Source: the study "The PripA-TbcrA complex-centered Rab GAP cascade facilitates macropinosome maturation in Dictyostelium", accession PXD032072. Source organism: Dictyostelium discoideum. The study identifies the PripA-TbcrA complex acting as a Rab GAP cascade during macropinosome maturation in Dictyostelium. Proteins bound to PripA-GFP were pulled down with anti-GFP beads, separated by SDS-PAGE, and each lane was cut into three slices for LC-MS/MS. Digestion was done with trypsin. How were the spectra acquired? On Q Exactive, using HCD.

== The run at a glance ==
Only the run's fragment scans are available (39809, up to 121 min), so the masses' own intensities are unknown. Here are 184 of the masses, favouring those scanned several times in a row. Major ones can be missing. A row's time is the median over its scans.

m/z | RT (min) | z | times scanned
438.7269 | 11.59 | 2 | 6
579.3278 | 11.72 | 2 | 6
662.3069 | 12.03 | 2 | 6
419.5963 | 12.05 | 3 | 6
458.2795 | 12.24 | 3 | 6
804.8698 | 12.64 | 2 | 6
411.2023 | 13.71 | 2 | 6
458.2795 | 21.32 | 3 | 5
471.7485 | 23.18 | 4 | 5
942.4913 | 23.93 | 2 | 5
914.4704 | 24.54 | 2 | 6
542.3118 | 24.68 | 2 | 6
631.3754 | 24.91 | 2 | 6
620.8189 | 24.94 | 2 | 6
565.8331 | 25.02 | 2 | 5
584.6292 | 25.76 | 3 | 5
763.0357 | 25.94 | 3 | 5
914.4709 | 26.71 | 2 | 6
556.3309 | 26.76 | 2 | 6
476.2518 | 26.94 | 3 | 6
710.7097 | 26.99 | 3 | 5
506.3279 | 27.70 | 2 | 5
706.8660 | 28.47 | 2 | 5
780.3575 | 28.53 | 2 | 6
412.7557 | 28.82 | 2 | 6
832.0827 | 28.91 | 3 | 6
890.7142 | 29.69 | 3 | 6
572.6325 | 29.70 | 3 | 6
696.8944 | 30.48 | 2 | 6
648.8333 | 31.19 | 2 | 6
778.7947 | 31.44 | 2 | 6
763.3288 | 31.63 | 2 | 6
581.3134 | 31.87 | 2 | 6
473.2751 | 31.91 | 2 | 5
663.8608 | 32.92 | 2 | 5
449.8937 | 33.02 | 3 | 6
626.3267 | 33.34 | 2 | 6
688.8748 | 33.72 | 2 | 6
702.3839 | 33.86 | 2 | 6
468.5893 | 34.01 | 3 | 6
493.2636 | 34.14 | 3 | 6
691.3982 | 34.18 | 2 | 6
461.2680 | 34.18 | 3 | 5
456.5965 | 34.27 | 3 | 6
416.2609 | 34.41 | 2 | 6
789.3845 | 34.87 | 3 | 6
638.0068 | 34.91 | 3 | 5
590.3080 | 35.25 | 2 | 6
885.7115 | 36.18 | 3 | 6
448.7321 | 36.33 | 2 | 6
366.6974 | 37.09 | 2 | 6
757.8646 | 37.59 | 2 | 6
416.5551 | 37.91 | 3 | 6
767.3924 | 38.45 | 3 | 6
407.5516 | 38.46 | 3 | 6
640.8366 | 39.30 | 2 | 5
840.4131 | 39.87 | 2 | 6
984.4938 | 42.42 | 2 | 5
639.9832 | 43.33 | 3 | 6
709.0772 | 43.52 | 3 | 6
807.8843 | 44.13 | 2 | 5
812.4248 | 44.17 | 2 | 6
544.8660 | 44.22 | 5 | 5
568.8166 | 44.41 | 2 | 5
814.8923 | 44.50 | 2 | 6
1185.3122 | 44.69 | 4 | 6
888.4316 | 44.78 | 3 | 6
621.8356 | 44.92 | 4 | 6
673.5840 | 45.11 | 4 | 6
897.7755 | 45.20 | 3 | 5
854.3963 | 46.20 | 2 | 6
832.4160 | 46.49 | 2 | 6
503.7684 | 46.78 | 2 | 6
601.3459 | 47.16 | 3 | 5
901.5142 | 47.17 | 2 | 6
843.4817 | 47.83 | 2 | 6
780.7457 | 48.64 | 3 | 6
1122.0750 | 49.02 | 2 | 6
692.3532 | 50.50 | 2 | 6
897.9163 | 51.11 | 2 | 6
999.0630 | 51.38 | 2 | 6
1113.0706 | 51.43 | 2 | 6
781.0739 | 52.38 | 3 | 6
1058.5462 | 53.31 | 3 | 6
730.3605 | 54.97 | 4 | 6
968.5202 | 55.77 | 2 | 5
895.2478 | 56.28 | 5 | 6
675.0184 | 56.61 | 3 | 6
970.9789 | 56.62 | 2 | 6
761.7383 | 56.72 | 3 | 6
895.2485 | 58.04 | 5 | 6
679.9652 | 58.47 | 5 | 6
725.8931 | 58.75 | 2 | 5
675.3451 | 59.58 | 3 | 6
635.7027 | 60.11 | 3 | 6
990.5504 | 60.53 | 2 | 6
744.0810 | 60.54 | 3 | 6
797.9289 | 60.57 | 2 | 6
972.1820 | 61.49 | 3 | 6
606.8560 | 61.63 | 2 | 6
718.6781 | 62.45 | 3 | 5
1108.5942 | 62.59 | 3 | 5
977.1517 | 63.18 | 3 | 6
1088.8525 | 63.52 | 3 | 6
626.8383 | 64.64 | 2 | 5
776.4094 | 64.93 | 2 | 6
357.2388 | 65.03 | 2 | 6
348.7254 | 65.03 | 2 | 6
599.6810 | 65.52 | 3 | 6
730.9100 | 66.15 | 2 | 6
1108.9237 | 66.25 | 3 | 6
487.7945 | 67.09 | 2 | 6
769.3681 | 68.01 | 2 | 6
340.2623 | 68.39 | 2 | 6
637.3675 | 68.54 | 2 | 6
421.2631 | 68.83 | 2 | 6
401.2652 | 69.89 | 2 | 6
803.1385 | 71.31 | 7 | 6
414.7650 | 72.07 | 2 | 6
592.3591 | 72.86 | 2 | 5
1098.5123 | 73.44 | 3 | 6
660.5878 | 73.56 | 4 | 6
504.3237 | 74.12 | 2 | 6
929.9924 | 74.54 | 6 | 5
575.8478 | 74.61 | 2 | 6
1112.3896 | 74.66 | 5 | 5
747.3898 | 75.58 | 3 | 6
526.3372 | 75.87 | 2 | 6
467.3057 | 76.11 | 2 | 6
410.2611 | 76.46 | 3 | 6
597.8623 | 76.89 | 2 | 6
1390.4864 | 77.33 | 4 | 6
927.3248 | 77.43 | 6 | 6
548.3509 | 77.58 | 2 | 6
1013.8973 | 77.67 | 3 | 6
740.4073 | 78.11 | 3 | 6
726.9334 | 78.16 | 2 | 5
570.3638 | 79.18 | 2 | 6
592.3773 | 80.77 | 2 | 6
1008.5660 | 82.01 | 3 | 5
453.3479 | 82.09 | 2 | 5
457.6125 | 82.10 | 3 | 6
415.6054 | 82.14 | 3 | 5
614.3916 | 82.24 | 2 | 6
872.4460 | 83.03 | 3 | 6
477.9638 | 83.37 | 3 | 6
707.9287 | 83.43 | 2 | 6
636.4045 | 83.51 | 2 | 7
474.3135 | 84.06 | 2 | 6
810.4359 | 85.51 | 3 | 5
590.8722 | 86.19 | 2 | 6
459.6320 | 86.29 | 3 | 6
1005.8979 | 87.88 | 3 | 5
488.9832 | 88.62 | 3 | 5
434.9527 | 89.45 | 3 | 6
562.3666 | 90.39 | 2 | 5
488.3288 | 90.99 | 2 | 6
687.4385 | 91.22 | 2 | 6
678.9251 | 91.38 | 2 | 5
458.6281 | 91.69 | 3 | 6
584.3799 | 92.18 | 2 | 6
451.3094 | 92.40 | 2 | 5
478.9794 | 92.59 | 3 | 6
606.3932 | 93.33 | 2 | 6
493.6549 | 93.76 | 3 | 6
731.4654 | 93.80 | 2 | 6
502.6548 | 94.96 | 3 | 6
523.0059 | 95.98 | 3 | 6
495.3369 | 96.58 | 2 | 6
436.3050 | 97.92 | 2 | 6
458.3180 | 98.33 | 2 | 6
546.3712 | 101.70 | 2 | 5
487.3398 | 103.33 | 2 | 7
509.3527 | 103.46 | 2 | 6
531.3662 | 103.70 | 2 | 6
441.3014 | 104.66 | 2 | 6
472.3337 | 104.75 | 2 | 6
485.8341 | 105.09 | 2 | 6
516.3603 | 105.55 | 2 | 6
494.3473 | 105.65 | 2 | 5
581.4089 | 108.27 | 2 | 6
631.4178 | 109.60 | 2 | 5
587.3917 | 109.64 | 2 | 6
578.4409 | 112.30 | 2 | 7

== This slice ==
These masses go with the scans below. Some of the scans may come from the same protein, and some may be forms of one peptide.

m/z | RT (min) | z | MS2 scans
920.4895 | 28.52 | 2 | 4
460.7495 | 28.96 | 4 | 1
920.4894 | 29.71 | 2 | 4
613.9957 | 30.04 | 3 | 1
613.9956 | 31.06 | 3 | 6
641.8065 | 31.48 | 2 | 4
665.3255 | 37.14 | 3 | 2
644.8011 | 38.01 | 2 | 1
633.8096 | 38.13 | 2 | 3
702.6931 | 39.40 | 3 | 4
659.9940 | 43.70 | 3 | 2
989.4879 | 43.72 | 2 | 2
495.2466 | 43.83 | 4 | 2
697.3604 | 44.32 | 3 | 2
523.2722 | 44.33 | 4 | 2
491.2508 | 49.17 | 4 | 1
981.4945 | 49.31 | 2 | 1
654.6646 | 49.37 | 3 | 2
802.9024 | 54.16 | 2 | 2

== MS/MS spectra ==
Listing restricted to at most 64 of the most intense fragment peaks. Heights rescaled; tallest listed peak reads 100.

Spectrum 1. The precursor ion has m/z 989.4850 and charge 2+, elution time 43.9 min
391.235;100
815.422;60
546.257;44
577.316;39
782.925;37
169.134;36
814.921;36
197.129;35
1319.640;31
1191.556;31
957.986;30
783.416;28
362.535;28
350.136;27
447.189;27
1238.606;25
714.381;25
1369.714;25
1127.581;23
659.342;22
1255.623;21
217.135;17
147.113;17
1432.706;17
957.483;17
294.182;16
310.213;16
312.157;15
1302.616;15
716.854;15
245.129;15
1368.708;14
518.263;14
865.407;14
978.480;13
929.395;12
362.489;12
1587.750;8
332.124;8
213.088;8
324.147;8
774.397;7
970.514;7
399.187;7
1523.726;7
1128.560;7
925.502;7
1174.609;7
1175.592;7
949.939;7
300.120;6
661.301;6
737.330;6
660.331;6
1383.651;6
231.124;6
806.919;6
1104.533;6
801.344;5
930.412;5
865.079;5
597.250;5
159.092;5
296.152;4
Match: FSDPVIQSDM(+15.99)KHWPFK
ID confidence: almost certain, 99%
Not ruled out: none
Source protein: Heat shock cognate 70 kDa protein 2 (hspE-1, Q557E0)
Fragment annotation:
147.113: y1
159.092: imm W
169.134: internal PV-CO
197.129: internal PV
213.088: internal DP
217.135: internal PF-CO
245.129: internal PF
294.182: y2
296.152: internal HW-CO
300.120: internal SDP
310.213: internal PVI
312.157: internal DPV
324.147: internal HW
332.124: b3-H2O
350.136: b3
391.235: y3
399.187: internal SDPV
447.189: b4
518.263: a5
546.257: b5
577.316: y4
659.342: b6
714.381: y5
716.854: y11++
782.925: y13-CH4SO++
814.921: y13++
815.422: y13++ isotope
925.502: y7-CH4SO
957.483: precursor-CH4SO++
957.986: precursor-CH4SO++ isotope
1104.533: y8
1191.556: y9
1255.623: y10-CH4SO
1368.708: y11-CH4SO
1383.651: b12-H2O
1432.706: y11
1523.726: b13-CH4SO

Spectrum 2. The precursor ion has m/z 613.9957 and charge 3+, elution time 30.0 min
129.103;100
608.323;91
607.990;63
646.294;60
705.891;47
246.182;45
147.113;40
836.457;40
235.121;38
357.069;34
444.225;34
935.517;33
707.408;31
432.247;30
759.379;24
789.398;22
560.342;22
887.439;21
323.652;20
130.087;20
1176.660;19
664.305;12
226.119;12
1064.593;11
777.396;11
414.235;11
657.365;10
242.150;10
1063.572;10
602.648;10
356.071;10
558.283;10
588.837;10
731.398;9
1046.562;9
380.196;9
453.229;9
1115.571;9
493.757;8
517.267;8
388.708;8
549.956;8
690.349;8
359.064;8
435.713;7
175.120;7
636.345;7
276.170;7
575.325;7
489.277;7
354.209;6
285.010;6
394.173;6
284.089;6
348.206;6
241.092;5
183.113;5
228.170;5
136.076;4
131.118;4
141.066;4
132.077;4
Match: EGDKPHLQVEFKGEVK
ID confidence: almost certain, 99%
Not ruled out: none
Source protein: Heat shock cognate 70 kDa protein 2 (hspE-1, Q557E0)
Fragment annotation:
129.103: y1-H2O
130.087: y1-NH3
147.113: y1
228.170: y2-H2O
235.121: internal PH
242.150: internal LQ
246.182: y2
276.170: internal FK
284.089: b3-H2O
323.652: b6-H2O++
348.206: internal PHL
354.209: y6++
380.196: b7-H2O++
414.235: y4-H2O
432.247: y4
444.225: b8-H2O++
453.229: b8++
493.757: b9-H2O++
558.283: b10-H2O++
560.342: y5
588.837: y10++
607.990: precursor-H2O+++
608.323: precursor-NH3+++
646.294: b6-H2O
657.365: y11++
664.305: b6
705.891: y12++
707.408: y6
759.379: b7-H2O
777.396: b7
836.457: y7
887.439: b8-H2O
935.517: y8
1046.562: y9-NH3
1063.572: y9
1176.660: y10

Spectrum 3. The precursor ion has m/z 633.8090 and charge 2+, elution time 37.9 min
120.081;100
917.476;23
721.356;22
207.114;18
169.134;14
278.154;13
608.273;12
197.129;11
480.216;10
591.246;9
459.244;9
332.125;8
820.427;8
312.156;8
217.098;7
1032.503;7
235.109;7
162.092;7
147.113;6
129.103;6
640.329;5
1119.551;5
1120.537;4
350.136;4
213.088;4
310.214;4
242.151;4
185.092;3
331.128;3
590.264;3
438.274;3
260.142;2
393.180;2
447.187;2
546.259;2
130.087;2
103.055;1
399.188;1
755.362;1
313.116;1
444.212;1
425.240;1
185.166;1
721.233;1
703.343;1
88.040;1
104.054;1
Relative to scan 1, the neutral mass is about 711.35 Da lighter. The peaks in common include scan 1's b3, b4, b5 and y1. Shifted by that mass, divided by the ion's charge: scan 1's y8 to 393.180 (y3 here), y9 to 480.216 (y4 here), y11 to 721.356 (y6 here), y13++ to 459.244 (y8++ here).
Match: FSDPVIQSDMK
ID confidence: almost certain, 99%
Not ruled out: none
Source protein: Heat shock cognate 70 kDa protein 2 (hspE-1, Q557E0)
Fragment annotation:
88.040: imm D
104.054: imm M
120.081: imm F
129.103: y1-H2O
130.087: y1-NH3
147.113: y1
169.134: internal PV-CO
185.092: internal DP-CO
197.129: internal PV
207.114: a2
213.088: internal DP
217.098: b2-H2O
235.109: b2
242.151: internal IQ
260.142: y2-H2O
278.154: y2
310.214: internal PVI
312.156: internal DPV
313.116: internal QSD-H2O
331.128: internal QSD
332.125: b3-H2O
350.136: b3
393.180: y3
399.188: internal SDPV
425.240: internal DPVI
438.274: internal PVIQ
444.212: internal IQSD
447.187: b4
459.244: y8++
480.216: y4
546.259: b5
590.264: y5-H2O
591.246: y5-NH3
608.273: y5
640.329: internal PVIQSD
703.343: y6-H2O
721.356: y6
820.427: y7
917.476: y8
1032.503: y9

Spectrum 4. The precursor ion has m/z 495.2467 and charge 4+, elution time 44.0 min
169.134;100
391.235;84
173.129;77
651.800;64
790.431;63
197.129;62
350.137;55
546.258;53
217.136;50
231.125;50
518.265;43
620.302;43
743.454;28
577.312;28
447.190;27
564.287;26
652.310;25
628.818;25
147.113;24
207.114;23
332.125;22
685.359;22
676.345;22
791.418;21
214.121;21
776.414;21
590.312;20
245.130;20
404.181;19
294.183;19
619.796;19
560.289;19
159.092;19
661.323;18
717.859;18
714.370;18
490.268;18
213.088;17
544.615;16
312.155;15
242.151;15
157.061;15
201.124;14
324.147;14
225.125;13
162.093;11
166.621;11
The same neutral mass as scan 1, at another charge and at about the same time. Recurring here: that scan's b3, b4, b5, y1, y2, y3, y4 and y5.
Match: FSDPVIQSDM(+15.99)KHWPFK
ID confidence: almost certain, 99%
Not ruled out: none
Source protein: Heat shock cognate 70 kDa protein 2 (hspE-1, Q557E0)
Fragment annotation:
147.113: y1
159.092: imm W
207.114: a2
294.183: y2
312.155: internal DPV
332.125: b3-H2O
350.137: b3
391.235: y3
447.190: b4
518.265: a5
546.258: b5
560.289: y4-NH3
577.312: y4
651.800: y10-NH3++
714.370: y5

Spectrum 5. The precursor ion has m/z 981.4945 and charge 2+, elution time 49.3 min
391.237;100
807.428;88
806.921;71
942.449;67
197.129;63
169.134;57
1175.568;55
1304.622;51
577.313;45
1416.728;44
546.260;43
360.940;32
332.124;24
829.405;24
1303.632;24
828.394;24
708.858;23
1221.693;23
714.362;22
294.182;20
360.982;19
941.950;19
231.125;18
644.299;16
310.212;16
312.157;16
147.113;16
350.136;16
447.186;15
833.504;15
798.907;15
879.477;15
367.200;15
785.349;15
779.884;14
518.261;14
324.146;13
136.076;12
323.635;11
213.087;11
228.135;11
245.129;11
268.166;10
Relative to scan 1, this peptide measures about 15.98 Da lighter. The peaks in common include that scan's b3, b4, b5, y1, y2, y3 and y4. Shifted by that mass, divided by the ion's charge: scan 1's y9 to 1175.568, y11 to 1416.728, y11++ to 708.858, y13++ to 806.921.
Match: FSDPVIQSDMKHWPFK
ID confidence: almost certain, 99%
Not ruled out: none
Source protein: Heat shock cognate 70 kDa protein 2 (hspE-1, Q557E0)
Fragment annotation:
147.113: y1
169.134: internal PV-CO
197.129: internal PV
213.087: internal DP
245.129: internal PF
294.182: y2
310.212: internal PVI
312.157: internal DPV
324.146: internal HW
332.124: b3-H2O
350.136: b3
391.237: y3
447.186: b4
518.261: a5
546.260: b5
577.313: y4
708.858: y11++
714.362: y5
806.921: y13++
807.428: y13++ isotope
1175.568: y9
1303.632: y10
1416.728: y11

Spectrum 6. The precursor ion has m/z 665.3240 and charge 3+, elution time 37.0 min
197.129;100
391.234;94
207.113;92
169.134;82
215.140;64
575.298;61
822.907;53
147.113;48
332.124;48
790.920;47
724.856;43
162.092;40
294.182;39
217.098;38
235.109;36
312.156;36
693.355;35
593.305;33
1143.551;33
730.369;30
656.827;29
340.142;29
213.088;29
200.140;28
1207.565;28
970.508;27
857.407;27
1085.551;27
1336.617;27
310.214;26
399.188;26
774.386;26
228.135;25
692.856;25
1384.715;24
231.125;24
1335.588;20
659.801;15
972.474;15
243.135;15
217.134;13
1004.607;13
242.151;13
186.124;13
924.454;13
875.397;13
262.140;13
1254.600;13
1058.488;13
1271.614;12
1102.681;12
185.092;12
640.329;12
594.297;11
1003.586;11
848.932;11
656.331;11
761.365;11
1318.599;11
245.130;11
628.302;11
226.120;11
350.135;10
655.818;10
Relative to scan 4, the neutral mass is about 15.99 Da heavier. Recurring here: that scan's b3, y1, y2 and y3. Moved by the same mass: that scan's y4 to 593.305, y5 to 730.369.
Match: FSDPVIQSDM(+15.99)KHW(+15.99)PFK
ID confidence: more likely than not, 75%
Not ruled out: none
Source protein: Heat shock cognate 70 kDa protein 2 (hspE-1, Q557E0), if the peptide is right
Fragment annotation:
147.113: y1
207.113: a2
217.098: b2-H2O
235.109: b2
294.182: y2
310.214: internal PVI
312.156: internal DPV
332.124: b3-H2O
350.135: b3
391.234: y3
399.188: internal SDPV
575.298: y4-H2O
593.305: y4
640.329: internal PVIQSD
659.801: y10-NH3++
692.856: y11-CH4SO++
693.355: y11-CH4SO++ isotope
724.856: y11++
730.369: y5
774.386: y12++
790.920: y13-CH4SO++
822.907: y13++
857.407: b8-NH3
1207.565: y9
1271.614: y10-CH4SO
1318.599: y10-NH3

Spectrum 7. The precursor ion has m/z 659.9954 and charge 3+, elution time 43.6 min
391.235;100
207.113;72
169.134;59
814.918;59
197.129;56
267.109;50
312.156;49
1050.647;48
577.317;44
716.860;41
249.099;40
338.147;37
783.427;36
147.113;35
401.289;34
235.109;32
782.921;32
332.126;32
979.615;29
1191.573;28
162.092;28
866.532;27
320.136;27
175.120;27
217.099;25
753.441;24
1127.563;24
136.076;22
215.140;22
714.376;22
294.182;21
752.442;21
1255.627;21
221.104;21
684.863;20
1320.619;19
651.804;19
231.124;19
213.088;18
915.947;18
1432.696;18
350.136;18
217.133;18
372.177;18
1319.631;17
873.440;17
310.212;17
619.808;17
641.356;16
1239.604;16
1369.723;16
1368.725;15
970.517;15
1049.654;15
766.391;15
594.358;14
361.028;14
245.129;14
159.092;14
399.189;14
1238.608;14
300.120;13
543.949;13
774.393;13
The same neutral mass as scan 4, at another charge and at about the same time. Shared peaks include that scan's b3, y1, y2, y3, y4 and y5.
Match: FSDPVIQSDM(+15.99)KHWPFK
ID confidence: almost certain, 99%
Not ruled out: none
Source protein: Heat shock cognate 70 kDa protein 2 (hspE-1, Q557E0)
Fragment annotation:
147.113: y1
159.092: imm W
207.113: a2
217.099: b2-H2O
235.109: b2
294.182: y2
300.120: internal SDP
310.212: internal PVI
312.156: internal DPV
332.126: b3-H2O
350.136: b3
391.235: y3
399.189: internal SDPV
577.317: y4
651.804: y10-NH3++
684.863: y11-CH4SO++
714.376: y5
716.860: y11++
766.391: y12++
782.921: y13-CH4SO++
783.427: y13-CH4SO++ isotope
814.918: y13++
915.947: y15++
1127.563: y9-CH4SO
1191.573: y9
1255.627: y10-CH4SO
1319.631: y10
1432.696: y11

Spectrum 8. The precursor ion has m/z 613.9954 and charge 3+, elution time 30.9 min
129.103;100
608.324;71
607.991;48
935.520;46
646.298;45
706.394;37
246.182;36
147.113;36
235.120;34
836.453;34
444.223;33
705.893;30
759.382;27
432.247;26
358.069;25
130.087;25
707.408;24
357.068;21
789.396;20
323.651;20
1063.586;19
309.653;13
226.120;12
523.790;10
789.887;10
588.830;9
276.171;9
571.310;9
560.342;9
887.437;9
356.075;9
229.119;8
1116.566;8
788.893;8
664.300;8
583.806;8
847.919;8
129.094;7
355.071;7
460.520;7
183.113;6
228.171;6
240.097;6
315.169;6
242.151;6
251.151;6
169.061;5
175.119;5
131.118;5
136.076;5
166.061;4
Same precursor as scan 2. Recurring here: that scan's y2, y4, y5, y6, y7, y8, y9 and y12++.
Match: EGDKPHLQVEFKGEVK
ID confidence: almost certain, 99%
Not ruled out: none
Source protein: Heat shock cognate 70 kDa protein 2 (hspE-1, Q557E0)
Fragment annotation:
129.103: y1-H2O
130.087: y1-NH3
147.113: y1
169.061: b2-H2O
228.171: y2-H2O
229.119: internal VE
235.120: internal PH
242.151: internal LQ
246.182: y2
251.151: internal HL
276.171: internal FK
315.169: internal KGE
323.651: b6-H2O++
432.247: y4
444.223: b8-H2O++
560.342: y5
607.991: precursor-H2O+++
608.324: precursor-NH3+++
646.298: b6-H2O
664.300: b6
705.893: y12++
706.394: y12++ isotope
707.408: y6
759.382: b7-H2O
788.893: b14-H2O++
836.453: y7
887.437: b8-H2O
935.520: y8
1063.586: y9

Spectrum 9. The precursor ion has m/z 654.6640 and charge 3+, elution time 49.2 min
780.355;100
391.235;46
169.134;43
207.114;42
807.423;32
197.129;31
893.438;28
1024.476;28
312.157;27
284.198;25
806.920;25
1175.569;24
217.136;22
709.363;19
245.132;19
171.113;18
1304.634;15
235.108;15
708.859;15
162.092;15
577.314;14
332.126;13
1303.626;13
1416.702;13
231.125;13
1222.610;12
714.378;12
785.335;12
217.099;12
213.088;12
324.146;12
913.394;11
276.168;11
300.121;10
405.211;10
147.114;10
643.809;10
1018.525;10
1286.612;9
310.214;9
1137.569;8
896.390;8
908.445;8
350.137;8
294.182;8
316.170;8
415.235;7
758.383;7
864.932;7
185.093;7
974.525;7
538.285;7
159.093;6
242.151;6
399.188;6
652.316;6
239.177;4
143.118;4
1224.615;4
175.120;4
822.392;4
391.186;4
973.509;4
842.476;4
Same neutral mass as scan 5, at another charge and at about the same time. The peaks in common include that scan's y3, y4, y5, y9, y10, y11, y11++ and y13++.
Match: FSDPVIQSDMKHWPFK
ID confidence: almost certain, 99%
Not ruled out: none
Source protein: Heat shock cognate 70 kDa protein 2 (hspE-1, Q557E0)
Fragment annotation:
147.114: y1
159.093: imm W
207.114: a2
217.099: b2-H2O
235.108: b2
294.182: y2
300.121: internal SDP
310.214: internal PVI
312.157: internal DPV
332.126: b3-H2O
350.137: b3
391.235: y3
399.188: internal SDPV
538.285: y13+++
577.314: y4
643.809: y10-NH3++
652.316: y10++
708.859: y11++
709.363: y11++ isotope
714.378: y5
806.920: y13++
807.423: y13++ isotope
842.476: y6
973.509: y7
1175.569: y9
1286.612: y10-NH3
1303.626: y10
1304.634: y10 isotope
1416.702: y11
Looks chimeric with: VAIMLPYDETR, 2+, precursor 654.34. Ions: b2 171.113, y1 175.120, y2 276.168, b3 284.198, y3 405.211, b4 415.235, y6 780.355, y7 893.438, y8 1024.476, y9 1137.569

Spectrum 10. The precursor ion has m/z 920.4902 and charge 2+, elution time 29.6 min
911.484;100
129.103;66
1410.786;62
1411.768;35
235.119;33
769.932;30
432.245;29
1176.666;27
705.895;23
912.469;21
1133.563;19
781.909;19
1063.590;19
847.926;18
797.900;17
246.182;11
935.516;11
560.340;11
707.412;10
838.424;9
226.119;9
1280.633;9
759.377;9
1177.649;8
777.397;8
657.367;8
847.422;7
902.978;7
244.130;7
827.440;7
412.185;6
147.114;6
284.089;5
The same neutral mass as scan 2, at another charge and at about the same time. Recurring here: scan 2's y4, y5, y6, y8, y9, y10, y11++ and y12++.
Match: EGDKPHLQVEFKGEVK
ID confidence: almost certain, 99%
Not ruled out: none
Source protein: Heat shock cognate 70 kDa protein 2 (hspE-1, Q557E0)
Fragment annotation:
129.103: y1-H2O
147.114: y1
235.119: internal PH
244.130: internal DK
246.182: y2
284.089: b3-H2O
412.185: b4-H2O
432.245: y4
560.340: y5
657.367: y11++
705.895: y12++
707.412: y6
759.377: b7-H2O
769.932: y13++
777.397: b7
797.900: b14++
827.440: y14++
838.424: b15-H2O++
847.422: b15++
911.484: precursor-H2O++
935.516: y8
1063.590: y9
1133.563: b10
1176.666: y10
1280.633: b11
1410.786: y12

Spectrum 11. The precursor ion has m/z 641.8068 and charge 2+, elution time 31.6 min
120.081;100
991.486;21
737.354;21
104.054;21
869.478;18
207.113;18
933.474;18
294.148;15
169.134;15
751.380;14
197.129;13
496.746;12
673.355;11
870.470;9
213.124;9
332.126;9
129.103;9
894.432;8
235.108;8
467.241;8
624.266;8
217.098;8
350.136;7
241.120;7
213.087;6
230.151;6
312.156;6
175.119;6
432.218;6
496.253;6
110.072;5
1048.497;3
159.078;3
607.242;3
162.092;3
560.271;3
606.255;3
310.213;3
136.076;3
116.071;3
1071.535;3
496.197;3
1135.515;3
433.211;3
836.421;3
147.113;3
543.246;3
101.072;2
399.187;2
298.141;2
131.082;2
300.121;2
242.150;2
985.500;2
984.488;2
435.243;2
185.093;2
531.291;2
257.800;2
Relative to scan 3, this peptide measures about 16.00 Da heavier. The peaks in common include scan 3's b2, b3 and y1. Moved by the same mass: scan 3's y2 to 294.148, y5 to 624.266, y6 to 737.354, y7 to 836.421, y8 to 933.474.
Match: FSDPVIQSDM(+15.99)K
ID confidence: almost certain, 99%
Not ruled out: none
Source protein: Heat shock cognate 70 kDa protein 2 (hspE-1, Q557E0)
Fragment annotation:
101.072: imm Q
104.054: imm M
120.081: imm F
129.103: y1-H2O
147.113: y1
169.134: internal PV-CO
185.093: internal DP-CO
197.129: internal PV
207.113: a2
213.087: internal DP
217.098: b2-H2O
230.151: y2-CH4SO
235.108: b2
242.150: internal IQ
294.148: y2
300.121: internal SDP
310.213: internal PVI
312.156: internal DPV
332.126: b3-H2O
350.136: b3
399.187: internal SDPV
435.243: y8-CH4SO++
467.241: y8++
560.271: y5-CH4SO
606.255: y5-H2O
607.242: y5-NH3
624.266: y5
673.355: y6-CH4SO
737.354: y6
836.421: y7
869.478: y8-CH4SO
933.474: y8
1048.497: y9
1071.535: y10-CH4SO

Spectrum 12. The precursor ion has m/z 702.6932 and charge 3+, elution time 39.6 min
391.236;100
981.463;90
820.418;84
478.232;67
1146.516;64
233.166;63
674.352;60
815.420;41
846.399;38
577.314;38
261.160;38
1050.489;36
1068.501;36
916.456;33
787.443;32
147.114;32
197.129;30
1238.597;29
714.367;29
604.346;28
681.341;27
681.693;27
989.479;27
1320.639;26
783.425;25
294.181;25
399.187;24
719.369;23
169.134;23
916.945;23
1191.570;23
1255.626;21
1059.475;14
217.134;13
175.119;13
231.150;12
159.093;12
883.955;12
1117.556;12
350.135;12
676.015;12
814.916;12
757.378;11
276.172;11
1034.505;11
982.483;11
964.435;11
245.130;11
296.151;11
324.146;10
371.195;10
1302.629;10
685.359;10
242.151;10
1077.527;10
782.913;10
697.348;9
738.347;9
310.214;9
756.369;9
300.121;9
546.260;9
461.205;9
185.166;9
Relative to scan 7, the neutral mass is about 128.09 Da heavier. The peaks in common include that scan's y1, y2, y3, y4, y5, y9 and y13++. Moved by the same mass: that scan's b3 to 478.232 (b4 here).
Match: KFSDPVIQSDM(+15.99)KHWPFK
ID confidence: almost certain, 99%
Not ruled out: none
Source protein: Heat shock cognate 70 kDa protein 2 (hspE-1, Q557E0)
Fragment annotation:
147.114: y1
159.093: imm W
276.172: b2
294.181: y2
300.121: internal SDP
310.214: internal PVI
350.135: internal FSD
391.236: y3
399.187: internal SDPV
461.205: b4-NH3
478.232: b4
577.314: y4
674.352: b6
697.348: y5-NH3
714.367: y5
756.369: b13-H2O++
757.378: y12-H2O++
787.443: b7
814.916: y13++
989.479: y16++
1117.556: b10
1191.570: y9
1255.626: y10-CH4SO

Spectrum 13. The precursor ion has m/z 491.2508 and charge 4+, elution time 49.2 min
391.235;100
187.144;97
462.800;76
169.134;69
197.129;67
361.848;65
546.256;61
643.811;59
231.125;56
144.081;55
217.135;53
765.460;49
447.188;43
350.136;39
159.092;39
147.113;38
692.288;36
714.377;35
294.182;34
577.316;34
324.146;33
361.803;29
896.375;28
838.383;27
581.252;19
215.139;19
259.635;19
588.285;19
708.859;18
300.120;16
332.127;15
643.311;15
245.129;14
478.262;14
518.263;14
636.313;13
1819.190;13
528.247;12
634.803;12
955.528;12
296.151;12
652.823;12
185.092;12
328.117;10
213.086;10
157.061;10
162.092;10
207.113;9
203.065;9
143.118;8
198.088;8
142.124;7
The same neutral mass as scan 5, at another charge and at about the same time. Recurring here: scan 5's b4, b5, y1, y2, y3, y4, y5 and y11++.
Match: FSDPVIQSDMKHWPFK
ID confidence: almost certain, 99%
Not ruled out: none
Source protein: Heat shock cognate 70 kDa protein 2 (hspE-1, Q557E0)
Fragment annotation:
147.113: y1
159.092: imm W
207.113: a2
294.182: y2
300.120: internal SDP
332.127: b3-H2O
350.136: b3
391.235: y3
447.188: b4
518.263: a5
528.247: b5-H2O
546.256: b5
577.316: y4
588.285: y9++
643.311: y10-H2O++
708.859: y11++
714.377: y5

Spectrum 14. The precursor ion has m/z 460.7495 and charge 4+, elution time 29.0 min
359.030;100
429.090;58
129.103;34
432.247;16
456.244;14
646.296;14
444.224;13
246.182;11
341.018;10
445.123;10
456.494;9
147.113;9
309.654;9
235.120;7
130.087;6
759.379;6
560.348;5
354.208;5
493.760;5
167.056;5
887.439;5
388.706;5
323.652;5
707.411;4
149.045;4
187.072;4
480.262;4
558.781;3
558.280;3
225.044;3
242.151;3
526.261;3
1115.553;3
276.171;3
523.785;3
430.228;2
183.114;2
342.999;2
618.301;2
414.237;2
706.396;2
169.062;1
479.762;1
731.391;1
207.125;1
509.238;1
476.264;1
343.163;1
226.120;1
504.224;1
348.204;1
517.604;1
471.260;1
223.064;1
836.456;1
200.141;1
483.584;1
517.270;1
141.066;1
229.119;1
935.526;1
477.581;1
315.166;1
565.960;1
The same neutral mass as scan 10, in a different charge state. Shared peaks include scan 10's y1, y2, y4, y5, y6 and y8.
Match: EGDKPHLQVEFKGEVK
ID confidence: almost certain, 99%
Not ruled out: none
Source protein: Heat shock cognate 70 kDa protein 2 (hspE-1, Q557E0)
Fragment annotation:
129.103: y1-H2O
130.087: y1-NH3
147.113: y1
169.062: b2-H2O
187.072: b2
246.182: y2
315.166: internal KGE
323.652: b6-H2O++
348.204: internal PHL
354.208: y6++
414.237: y4-H2O
432.247: y4
444.224: b8-H2O++
456.244: precursor-H2O++++
456.494: precursor-NH3++++
476.264: internal PHLQ
493.760: b9-H2O++
509.238: b5-H2O
523.785: y9-NH3++
558.280: b10-H2O++
558.781: b10-H2O++ isotope
560.348: y5
646.296: b6-H2O
707.411: y6
759.379: b7-H2O
836.456: y7
887.439: b8-H2O
935.526: y8
1115.553: b10-H2O

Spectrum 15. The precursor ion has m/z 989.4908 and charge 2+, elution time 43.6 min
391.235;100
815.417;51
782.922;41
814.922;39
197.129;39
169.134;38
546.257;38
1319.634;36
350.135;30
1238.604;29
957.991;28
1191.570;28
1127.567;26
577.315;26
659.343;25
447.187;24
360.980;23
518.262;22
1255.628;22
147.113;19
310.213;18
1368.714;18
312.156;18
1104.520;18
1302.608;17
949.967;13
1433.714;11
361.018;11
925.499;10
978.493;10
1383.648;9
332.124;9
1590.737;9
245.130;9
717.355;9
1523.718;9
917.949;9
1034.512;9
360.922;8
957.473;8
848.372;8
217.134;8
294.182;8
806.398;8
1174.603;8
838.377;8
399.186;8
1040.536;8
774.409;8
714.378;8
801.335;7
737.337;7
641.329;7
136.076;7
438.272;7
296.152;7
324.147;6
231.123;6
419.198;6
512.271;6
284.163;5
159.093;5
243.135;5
The same neutral mass as scan 7, in a different charge state and at about the same time. Shared peaks include scan 7's y1, y2, y3, y4, y5, y9, y10 and y13++.
Match: FSDPVIQSDM(+15.99)KHWPFK
ID confidence: almost certain, 99%
Not ruled out: none
Source protein: Heat shock cognate 70 kDa protein 2 (hspE-1, Q557E0)
Fragment annotation:
147.113: y1
159.093: imm W
169.134: internal PV-CO
197.129: internal PV
217.134: internal PF-CO
245.130: internal PF
294.182: y2
296.152: internal HW-CO
310.213: internal PVI
312.156: internal DPV
324.147: internal HW
332.124: b3-H2O
350.135: b3
391.235: y3
399.186: internal SDPV
438.272: internal PVIQ
447.187: b4
518.262: a5
546.257: b5
577.315: y4
641.329: b6-H2O
659.343: b6
714.378: y5
782.922: y13-CH4SO++
806.398: y13-NH3++
814.922: y13++
815.417: y13++ isotope
1040.536: y8-CH4SO
1104.520: y8
1127.567: y9-CH4SO
1191.570: y9
1255.628: y10-CH4SO
1302.608: y10-NH3
1319.634: y10
1368.714: y11-CH4SO
1383.648: b12-H2O

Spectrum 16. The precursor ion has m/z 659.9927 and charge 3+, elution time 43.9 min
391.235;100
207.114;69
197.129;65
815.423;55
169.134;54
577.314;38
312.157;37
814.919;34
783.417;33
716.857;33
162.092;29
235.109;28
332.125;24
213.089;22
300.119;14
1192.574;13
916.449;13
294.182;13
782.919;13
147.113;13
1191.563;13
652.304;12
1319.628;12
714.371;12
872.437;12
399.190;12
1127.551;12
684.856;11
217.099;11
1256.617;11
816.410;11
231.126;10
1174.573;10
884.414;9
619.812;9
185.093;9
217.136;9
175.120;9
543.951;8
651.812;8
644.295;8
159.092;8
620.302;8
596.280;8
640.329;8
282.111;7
The same neutral mass as scan 1, at another charge and at about the same time. Recurring here: scan 1's y1, y2, y3, y4, y5, y9, y11++ and y13++.
Match: FSDPVIQSDM(+15.99)KHWPFK
ID confidence: almost certain, 99%
Not ruled out: none
Source protein: Heat shock cognate 70 kDa protein 2 (hspE-1, Q557E0)
Fragment annotation:
147.113: y1
159.092: imm W
169.134: internal PV-CO
185.093: internal DP-CO
197.129: internal PV
207.114: a2
213.089: internal DP
217.099: b2-H2O
235.109: b2
282.111: internal SDP-H2O
294.182: y2
300.119: internal SDP
312.157: internal DPV
332.125: b3-H2O
391.235: y3
399.190: internal SDPV
577.314: y4
596.280: y9++
640.329: internal PVIQSD
684.856: y11-CH4SO++
714.371: y5
716.857: y11++
782.919: y13-CH4SO++
814.919: y13++
815.423: y13++ isotope
872.437: y14++
1191.563: y9
1192.574: y9 isotope
1319.628: y10

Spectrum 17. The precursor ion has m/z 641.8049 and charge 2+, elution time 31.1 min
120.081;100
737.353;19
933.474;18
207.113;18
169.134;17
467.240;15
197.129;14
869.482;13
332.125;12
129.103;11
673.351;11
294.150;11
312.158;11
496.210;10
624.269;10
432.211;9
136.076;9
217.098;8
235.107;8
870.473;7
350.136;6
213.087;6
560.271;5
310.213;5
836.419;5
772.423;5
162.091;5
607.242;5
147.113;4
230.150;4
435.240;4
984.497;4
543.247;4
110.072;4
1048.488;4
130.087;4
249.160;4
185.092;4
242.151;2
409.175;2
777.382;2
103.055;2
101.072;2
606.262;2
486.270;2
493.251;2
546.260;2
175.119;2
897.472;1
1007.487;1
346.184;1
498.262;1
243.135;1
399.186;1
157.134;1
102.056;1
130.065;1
The same precursor as scan 11. Recurring here: that scan's y1, y2, y5, y6, y7, y8, y8++ and y9.
Match: FSDPVIQSDM(+15.99)K
ID confidence: almost certain, 99%
Not ruled out: none
Source protein: Heat shock cognate 70 kDa protein 2 (hspE-1, Q557E0)
Fragment annotation:
101.072: imm Q
120.081: imm F
129.103: y1-H2O
130.087: y1-NH3
147.113: y1
169.134: internal PV-CO
185.092: internal DP-CO
197.129: internal PV
207.113: a2
213.087: internal DP
217.098: b2-H2O
230.150: y2-CH4SO
235.107: b2
242.151: internal IQ
294.150: y2
310.213: internal PVI
312.158: internal DPV
332.125: b3-H2O
350.136: b3
399.186: internal SDPV
409.175: y3
432.211: y4-CH4SO
435.240: y8-CH4SO++
467.240: y8++
496.210: y4
546.260: b5
560.271: y5-CH4SO
606.262: y5-H2O
607.242: y5-NH3
624.269: y5
673.351: y6-CH4SO
737.353: y6
772.423: y7-CH4SO
836.419: y7
933.474: y8
984.497: y9-CH4SO
1048.488: y9

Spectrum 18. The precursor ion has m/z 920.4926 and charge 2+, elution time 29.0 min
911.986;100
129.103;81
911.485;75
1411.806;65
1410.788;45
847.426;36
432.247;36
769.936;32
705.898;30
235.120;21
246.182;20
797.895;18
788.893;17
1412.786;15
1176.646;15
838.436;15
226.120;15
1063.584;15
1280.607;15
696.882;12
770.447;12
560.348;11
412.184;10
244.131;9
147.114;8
The same neutral mass as scan 14, at another charge and at about the same time. The peaks in common include scan 14's y1, y2, y4 and y5.
Match: EGDKPHLQVEFKGEVK
ID confidence: almost certain, 99%
Not ruled out: none
Source protein: Heat shock cognate 70 kDa protein 2 (hspE-1, Q557E0)
Fragment annotation:
129.103: y1-H2O
147.114: y1
235.120: internal PH
244.131: internal DK
246.182: y2
412.184: b4-H2O
432.247: y4
560.348: y5
696.882: y12-H2O++
705.898: y12++
769.936: y13++
788.893: b14-H2O++
797.895: b14++
838.436: b15-H2O++
847.426: b15++
911.485: precursor-H2O++
911.986: precursor-NH3++
1063.584: y9
1176.646: y10
1280.607: b11
1410.788: y12

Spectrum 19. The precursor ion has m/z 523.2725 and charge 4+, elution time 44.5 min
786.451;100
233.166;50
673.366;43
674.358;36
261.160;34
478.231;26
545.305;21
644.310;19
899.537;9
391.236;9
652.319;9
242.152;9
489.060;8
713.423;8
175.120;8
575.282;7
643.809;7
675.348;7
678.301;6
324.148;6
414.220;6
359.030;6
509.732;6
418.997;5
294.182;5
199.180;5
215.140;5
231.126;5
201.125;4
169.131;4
Compared with scan 12, this peptide measures about 16.00 Da lighter. Shared peaks include that scan's b4, b6, y2 and y3.
Match: KFSDPVIQSDMKHWPFK
ID confidence: highly likely, 90%
Not ruled out: none
Source protein: Heat shock cognate 70 kDa protein 2 (hspE-1, Q557E0)
Fragment annotation:
294.182: y2
391.236: y3
478.231: b4
575.282: b5
643.809: y10-NH3++
652.319: y10++
674.358: b6

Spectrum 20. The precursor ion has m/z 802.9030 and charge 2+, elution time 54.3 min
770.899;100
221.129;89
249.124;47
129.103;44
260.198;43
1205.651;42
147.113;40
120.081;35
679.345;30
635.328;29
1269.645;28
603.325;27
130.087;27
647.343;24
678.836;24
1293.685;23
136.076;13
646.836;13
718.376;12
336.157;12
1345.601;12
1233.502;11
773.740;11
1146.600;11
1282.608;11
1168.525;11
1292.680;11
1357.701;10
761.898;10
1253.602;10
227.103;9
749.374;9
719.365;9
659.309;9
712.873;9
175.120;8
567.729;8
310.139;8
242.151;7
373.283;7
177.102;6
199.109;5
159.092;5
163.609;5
Match: TFSPEEVSSM(+15.99)VLLK, carrying a sodium ion in place of a proton (+21.982 Da) at an undetermined site
ID confidence: about even, 40%
Not ruled out: none
Source protein: Heat shock cognate 70 kDa protein 2 (hspE-1, Q557E0), if the peptide is right
Fragment annotation:
120.081: imm F
129.103: y1-H2O
130.087: y1-NH3
147.113: y1
221.129: a2
249.124: b2
260.198: y2
336.157: b3
373.283: y3
603.325: y11-CH4SO++
635.328: y11++
678.836: y12++
770.899: precursor-CH4SO++
1168.525: b11-CH4SO
1205.651: y11-CH4SO
1269.645: y11
1292.680: y12-CH4SO
1345.601: b12

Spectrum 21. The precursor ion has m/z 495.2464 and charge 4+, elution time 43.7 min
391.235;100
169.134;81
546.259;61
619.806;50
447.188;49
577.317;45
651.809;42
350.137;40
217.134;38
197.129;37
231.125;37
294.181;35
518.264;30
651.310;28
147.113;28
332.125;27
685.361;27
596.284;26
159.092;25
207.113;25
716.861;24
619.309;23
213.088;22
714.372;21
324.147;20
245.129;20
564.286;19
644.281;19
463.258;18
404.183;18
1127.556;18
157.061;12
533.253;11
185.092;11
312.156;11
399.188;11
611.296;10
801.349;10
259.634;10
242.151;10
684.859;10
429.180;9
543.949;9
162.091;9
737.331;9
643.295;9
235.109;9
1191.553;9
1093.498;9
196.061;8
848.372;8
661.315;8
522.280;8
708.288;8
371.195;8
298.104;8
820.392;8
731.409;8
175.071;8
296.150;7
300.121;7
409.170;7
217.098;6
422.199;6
The same neutral mass as scan 16, at another charge and at about the same time. The peaks in common include scan 16's y1, y2, y3, y4, y5, y9, y9++ and y11++.
Match: FSDPVIQSDM(+15.99)KHWPFK
ID confidence: almost certain, 99%
Not ruled out: none
Source protein: Heat shock cognate 70 kDa protein 2 (hspE-1, Q557E0)
Fragment annotation:
147.113: y1
159.092: imm W
169.134: internal PV-CO
185.092: internal DP-CO
197.129: internal PV
207.113: a2
213.088: internal DP
217.098: b2-H2O
217.134: internal PF-CO
235.109: b2
242.151: internal IQ
245.129: internal PF
294.181: y2
296.150: internal HW-CO
300.121: internal SDP
312.156: internal DPV
324.147: internal HW
332.125: b3-H2O
350.137: b3
391.235: y3
399.188: internal SDPV
429.180: b4-H2O
447.188: b4
518.264: a5
546.259: b5
564.286: y9-CH4SO++
577.317: y4
596.284: y9++
611.296: b15+++
651.310: y10-H2O++
651.809: y10-NH3++
684.859: y11-CH4SO++
714.372: y5
716.861: y11++
1191.553: y9

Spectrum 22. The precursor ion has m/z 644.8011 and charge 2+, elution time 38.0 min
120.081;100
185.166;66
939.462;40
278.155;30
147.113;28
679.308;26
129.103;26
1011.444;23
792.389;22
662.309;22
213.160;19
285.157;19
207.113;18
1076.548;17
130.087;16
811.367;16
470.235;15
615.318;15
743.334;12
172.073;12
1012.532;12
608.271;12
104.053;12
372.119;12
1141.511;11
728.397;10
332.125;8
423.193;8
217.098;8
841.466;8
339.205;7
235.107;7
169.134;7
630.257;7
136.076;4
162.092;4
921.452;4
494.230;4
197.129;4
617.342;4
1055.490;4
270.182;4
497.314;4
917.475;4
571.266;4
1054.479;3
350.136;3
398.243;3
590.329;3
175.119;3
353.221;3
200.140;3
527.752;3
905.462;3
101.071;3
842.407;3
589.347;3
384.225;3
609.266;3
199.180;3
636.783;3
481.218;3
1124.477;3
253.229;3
Relative to scan 3, the neutral mass is about 21.98 Da heavier. Shared peaks include scan 3's b2, b3, y1 and y2. Shifted by that mass, divided by the ion's charge: that scan's y5 to 630.257, y6 to 743.334, y7 to 842.407, y8 to 939.462, y8++ to 470.235.
Match: FSDPVIQSDMK and a sodium ion in place of a proton (+21.982 Da), position not fixed by the fragments
ID confidence: highly likely, 90%
Not ruled out: none
Source protein: Heat shock cognate 70 kDa protein 2 (hspE-1, Q557E0)
Fragment annotation:
101.071: imm Q
104.053: imm M
120.081: imm F
129.103: y1-H2O
130.087: y1-NH3
147.113: y1
169.134: internal PV-CO
185.166: internal VI-CO
197.129: internal PV
207.113: a2
213.160: internal VI
217.098: b2-H2O
235.107: b2
278.155: y2
332.125: b3-H2O
350.136: b3
470.235: y8++
527.752: y9++
571.266: y10++
630.257: y5
743.334: y6
842.407: y7
921.452: y8-H2O
939.462: y8
1011.444: b9
1054.479: y9
1055.490: y9 isotope
1124.477: b10-H2O
1141.511: y10

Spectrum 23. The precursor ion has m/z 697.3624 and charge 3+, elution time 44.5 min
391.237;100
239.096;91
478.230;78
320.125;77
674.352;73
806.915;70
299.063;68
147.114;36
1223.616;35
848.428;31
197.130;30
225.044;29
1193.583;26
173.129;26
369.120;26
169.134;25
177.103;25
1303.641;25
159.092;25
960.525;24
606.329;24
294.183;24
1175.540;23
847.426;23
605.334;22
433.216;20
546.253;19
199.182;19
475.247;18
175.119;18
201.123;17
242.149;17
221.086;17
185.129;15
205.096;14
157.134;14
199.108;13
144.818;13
Same neutral mass as scan 19, at another charge and at about the same time. Shared peaks include scan 19's b4, b6, y2 and y3.
Match: KFSDPVIQSDMKHWPFK
ID confidence: highly likely, 90%
Not ruled out: none
Source protein: Heat shock cognate 70 kDa protein 2 (hspE-1, Q557E0)
Fragment annotation:
147.114: y1
159.092: imm W
294.183: y2
391.237: y3
478.230: b4
674.352: b6
806.915: y13++
1303.641: y10

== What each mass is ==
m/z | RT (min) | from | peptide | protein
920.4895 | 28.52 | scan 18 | EGDKPHLQVEFKGEVK | hspE-1
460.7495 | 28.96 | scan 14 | EGDKPHLQVEFKGEVK | hspE-1
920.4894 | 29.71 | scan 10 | EGDKPHLQVEFKGEVK | hspE-1
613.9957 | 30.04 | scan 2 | EGDKPHLQVEFKGEVK | hspE-1
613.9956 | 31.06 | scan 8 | EGDKPHLQVEFKGEVK | hspE-1
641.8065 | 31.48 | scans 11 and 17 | FSDPVIQSDM(+15.99)K | hspE-1
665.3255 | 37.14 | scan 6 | FSDPVIQSDM(+15.99)KHW(+15.99)PFK (uncertain) | hspE-1, if the peptide is right
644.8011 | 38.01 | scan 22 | FSDPVIQSDMK with a sodium ion in place of a proton (+21.982 Da); the site is not settled | hspE-1
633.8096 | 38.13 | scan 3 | FSDPVIQSDMK | hspE-1
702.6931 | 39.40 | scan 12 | KFSDPVIQSDM(+15.99)KHWPFK | hspE-1
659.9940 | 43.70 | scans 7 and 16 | FSDPVIQSDM(+15.99)KHWPFK | hspE-1
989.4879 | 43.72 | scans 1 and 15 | FSDPVIQSDM(+15.99)KHWPFK | hspE-1
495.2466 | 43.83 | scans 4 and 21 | FSDPVIQSDM(+15.99)KHWPFK | hspE-1
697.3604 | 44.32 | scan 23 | KFSDPVIQSDMKHWPFK | hspE-1
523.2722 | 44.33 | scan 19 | KFSDPVIQSDMKHWPFK | hspE-1
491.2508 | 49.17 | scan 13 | FSDPVIQSDMKHWPFK | hspE-1
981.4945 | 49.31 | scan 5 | FSDPVIQSDMKHWPFK | hspE-1
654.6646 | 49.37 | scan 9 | FSDPVIQSDMKHWPFK | hspE-1
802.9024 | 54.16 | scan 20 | TFSPEEVSSM(+15.99)VLLK, carrying a sodium ion in place of a proton (+21.982 Da) at an undetermined site (only a guess) | hspE-1, if the peptide is right

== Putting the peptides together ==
- Scans 1, 2, 3, 4, 5, 7, 8, 9, 10, 11, 12, 13, 14, 15, 16, 17, 18, 19, 21, 22 and 23: 4 peptides of Heat shock cognate 70 kDa protein 2 (hspE-1, Q557E0). These scans cover residues 75-91 and 96-111 of its 632 residues. Scans 6 and 20 may belong here too.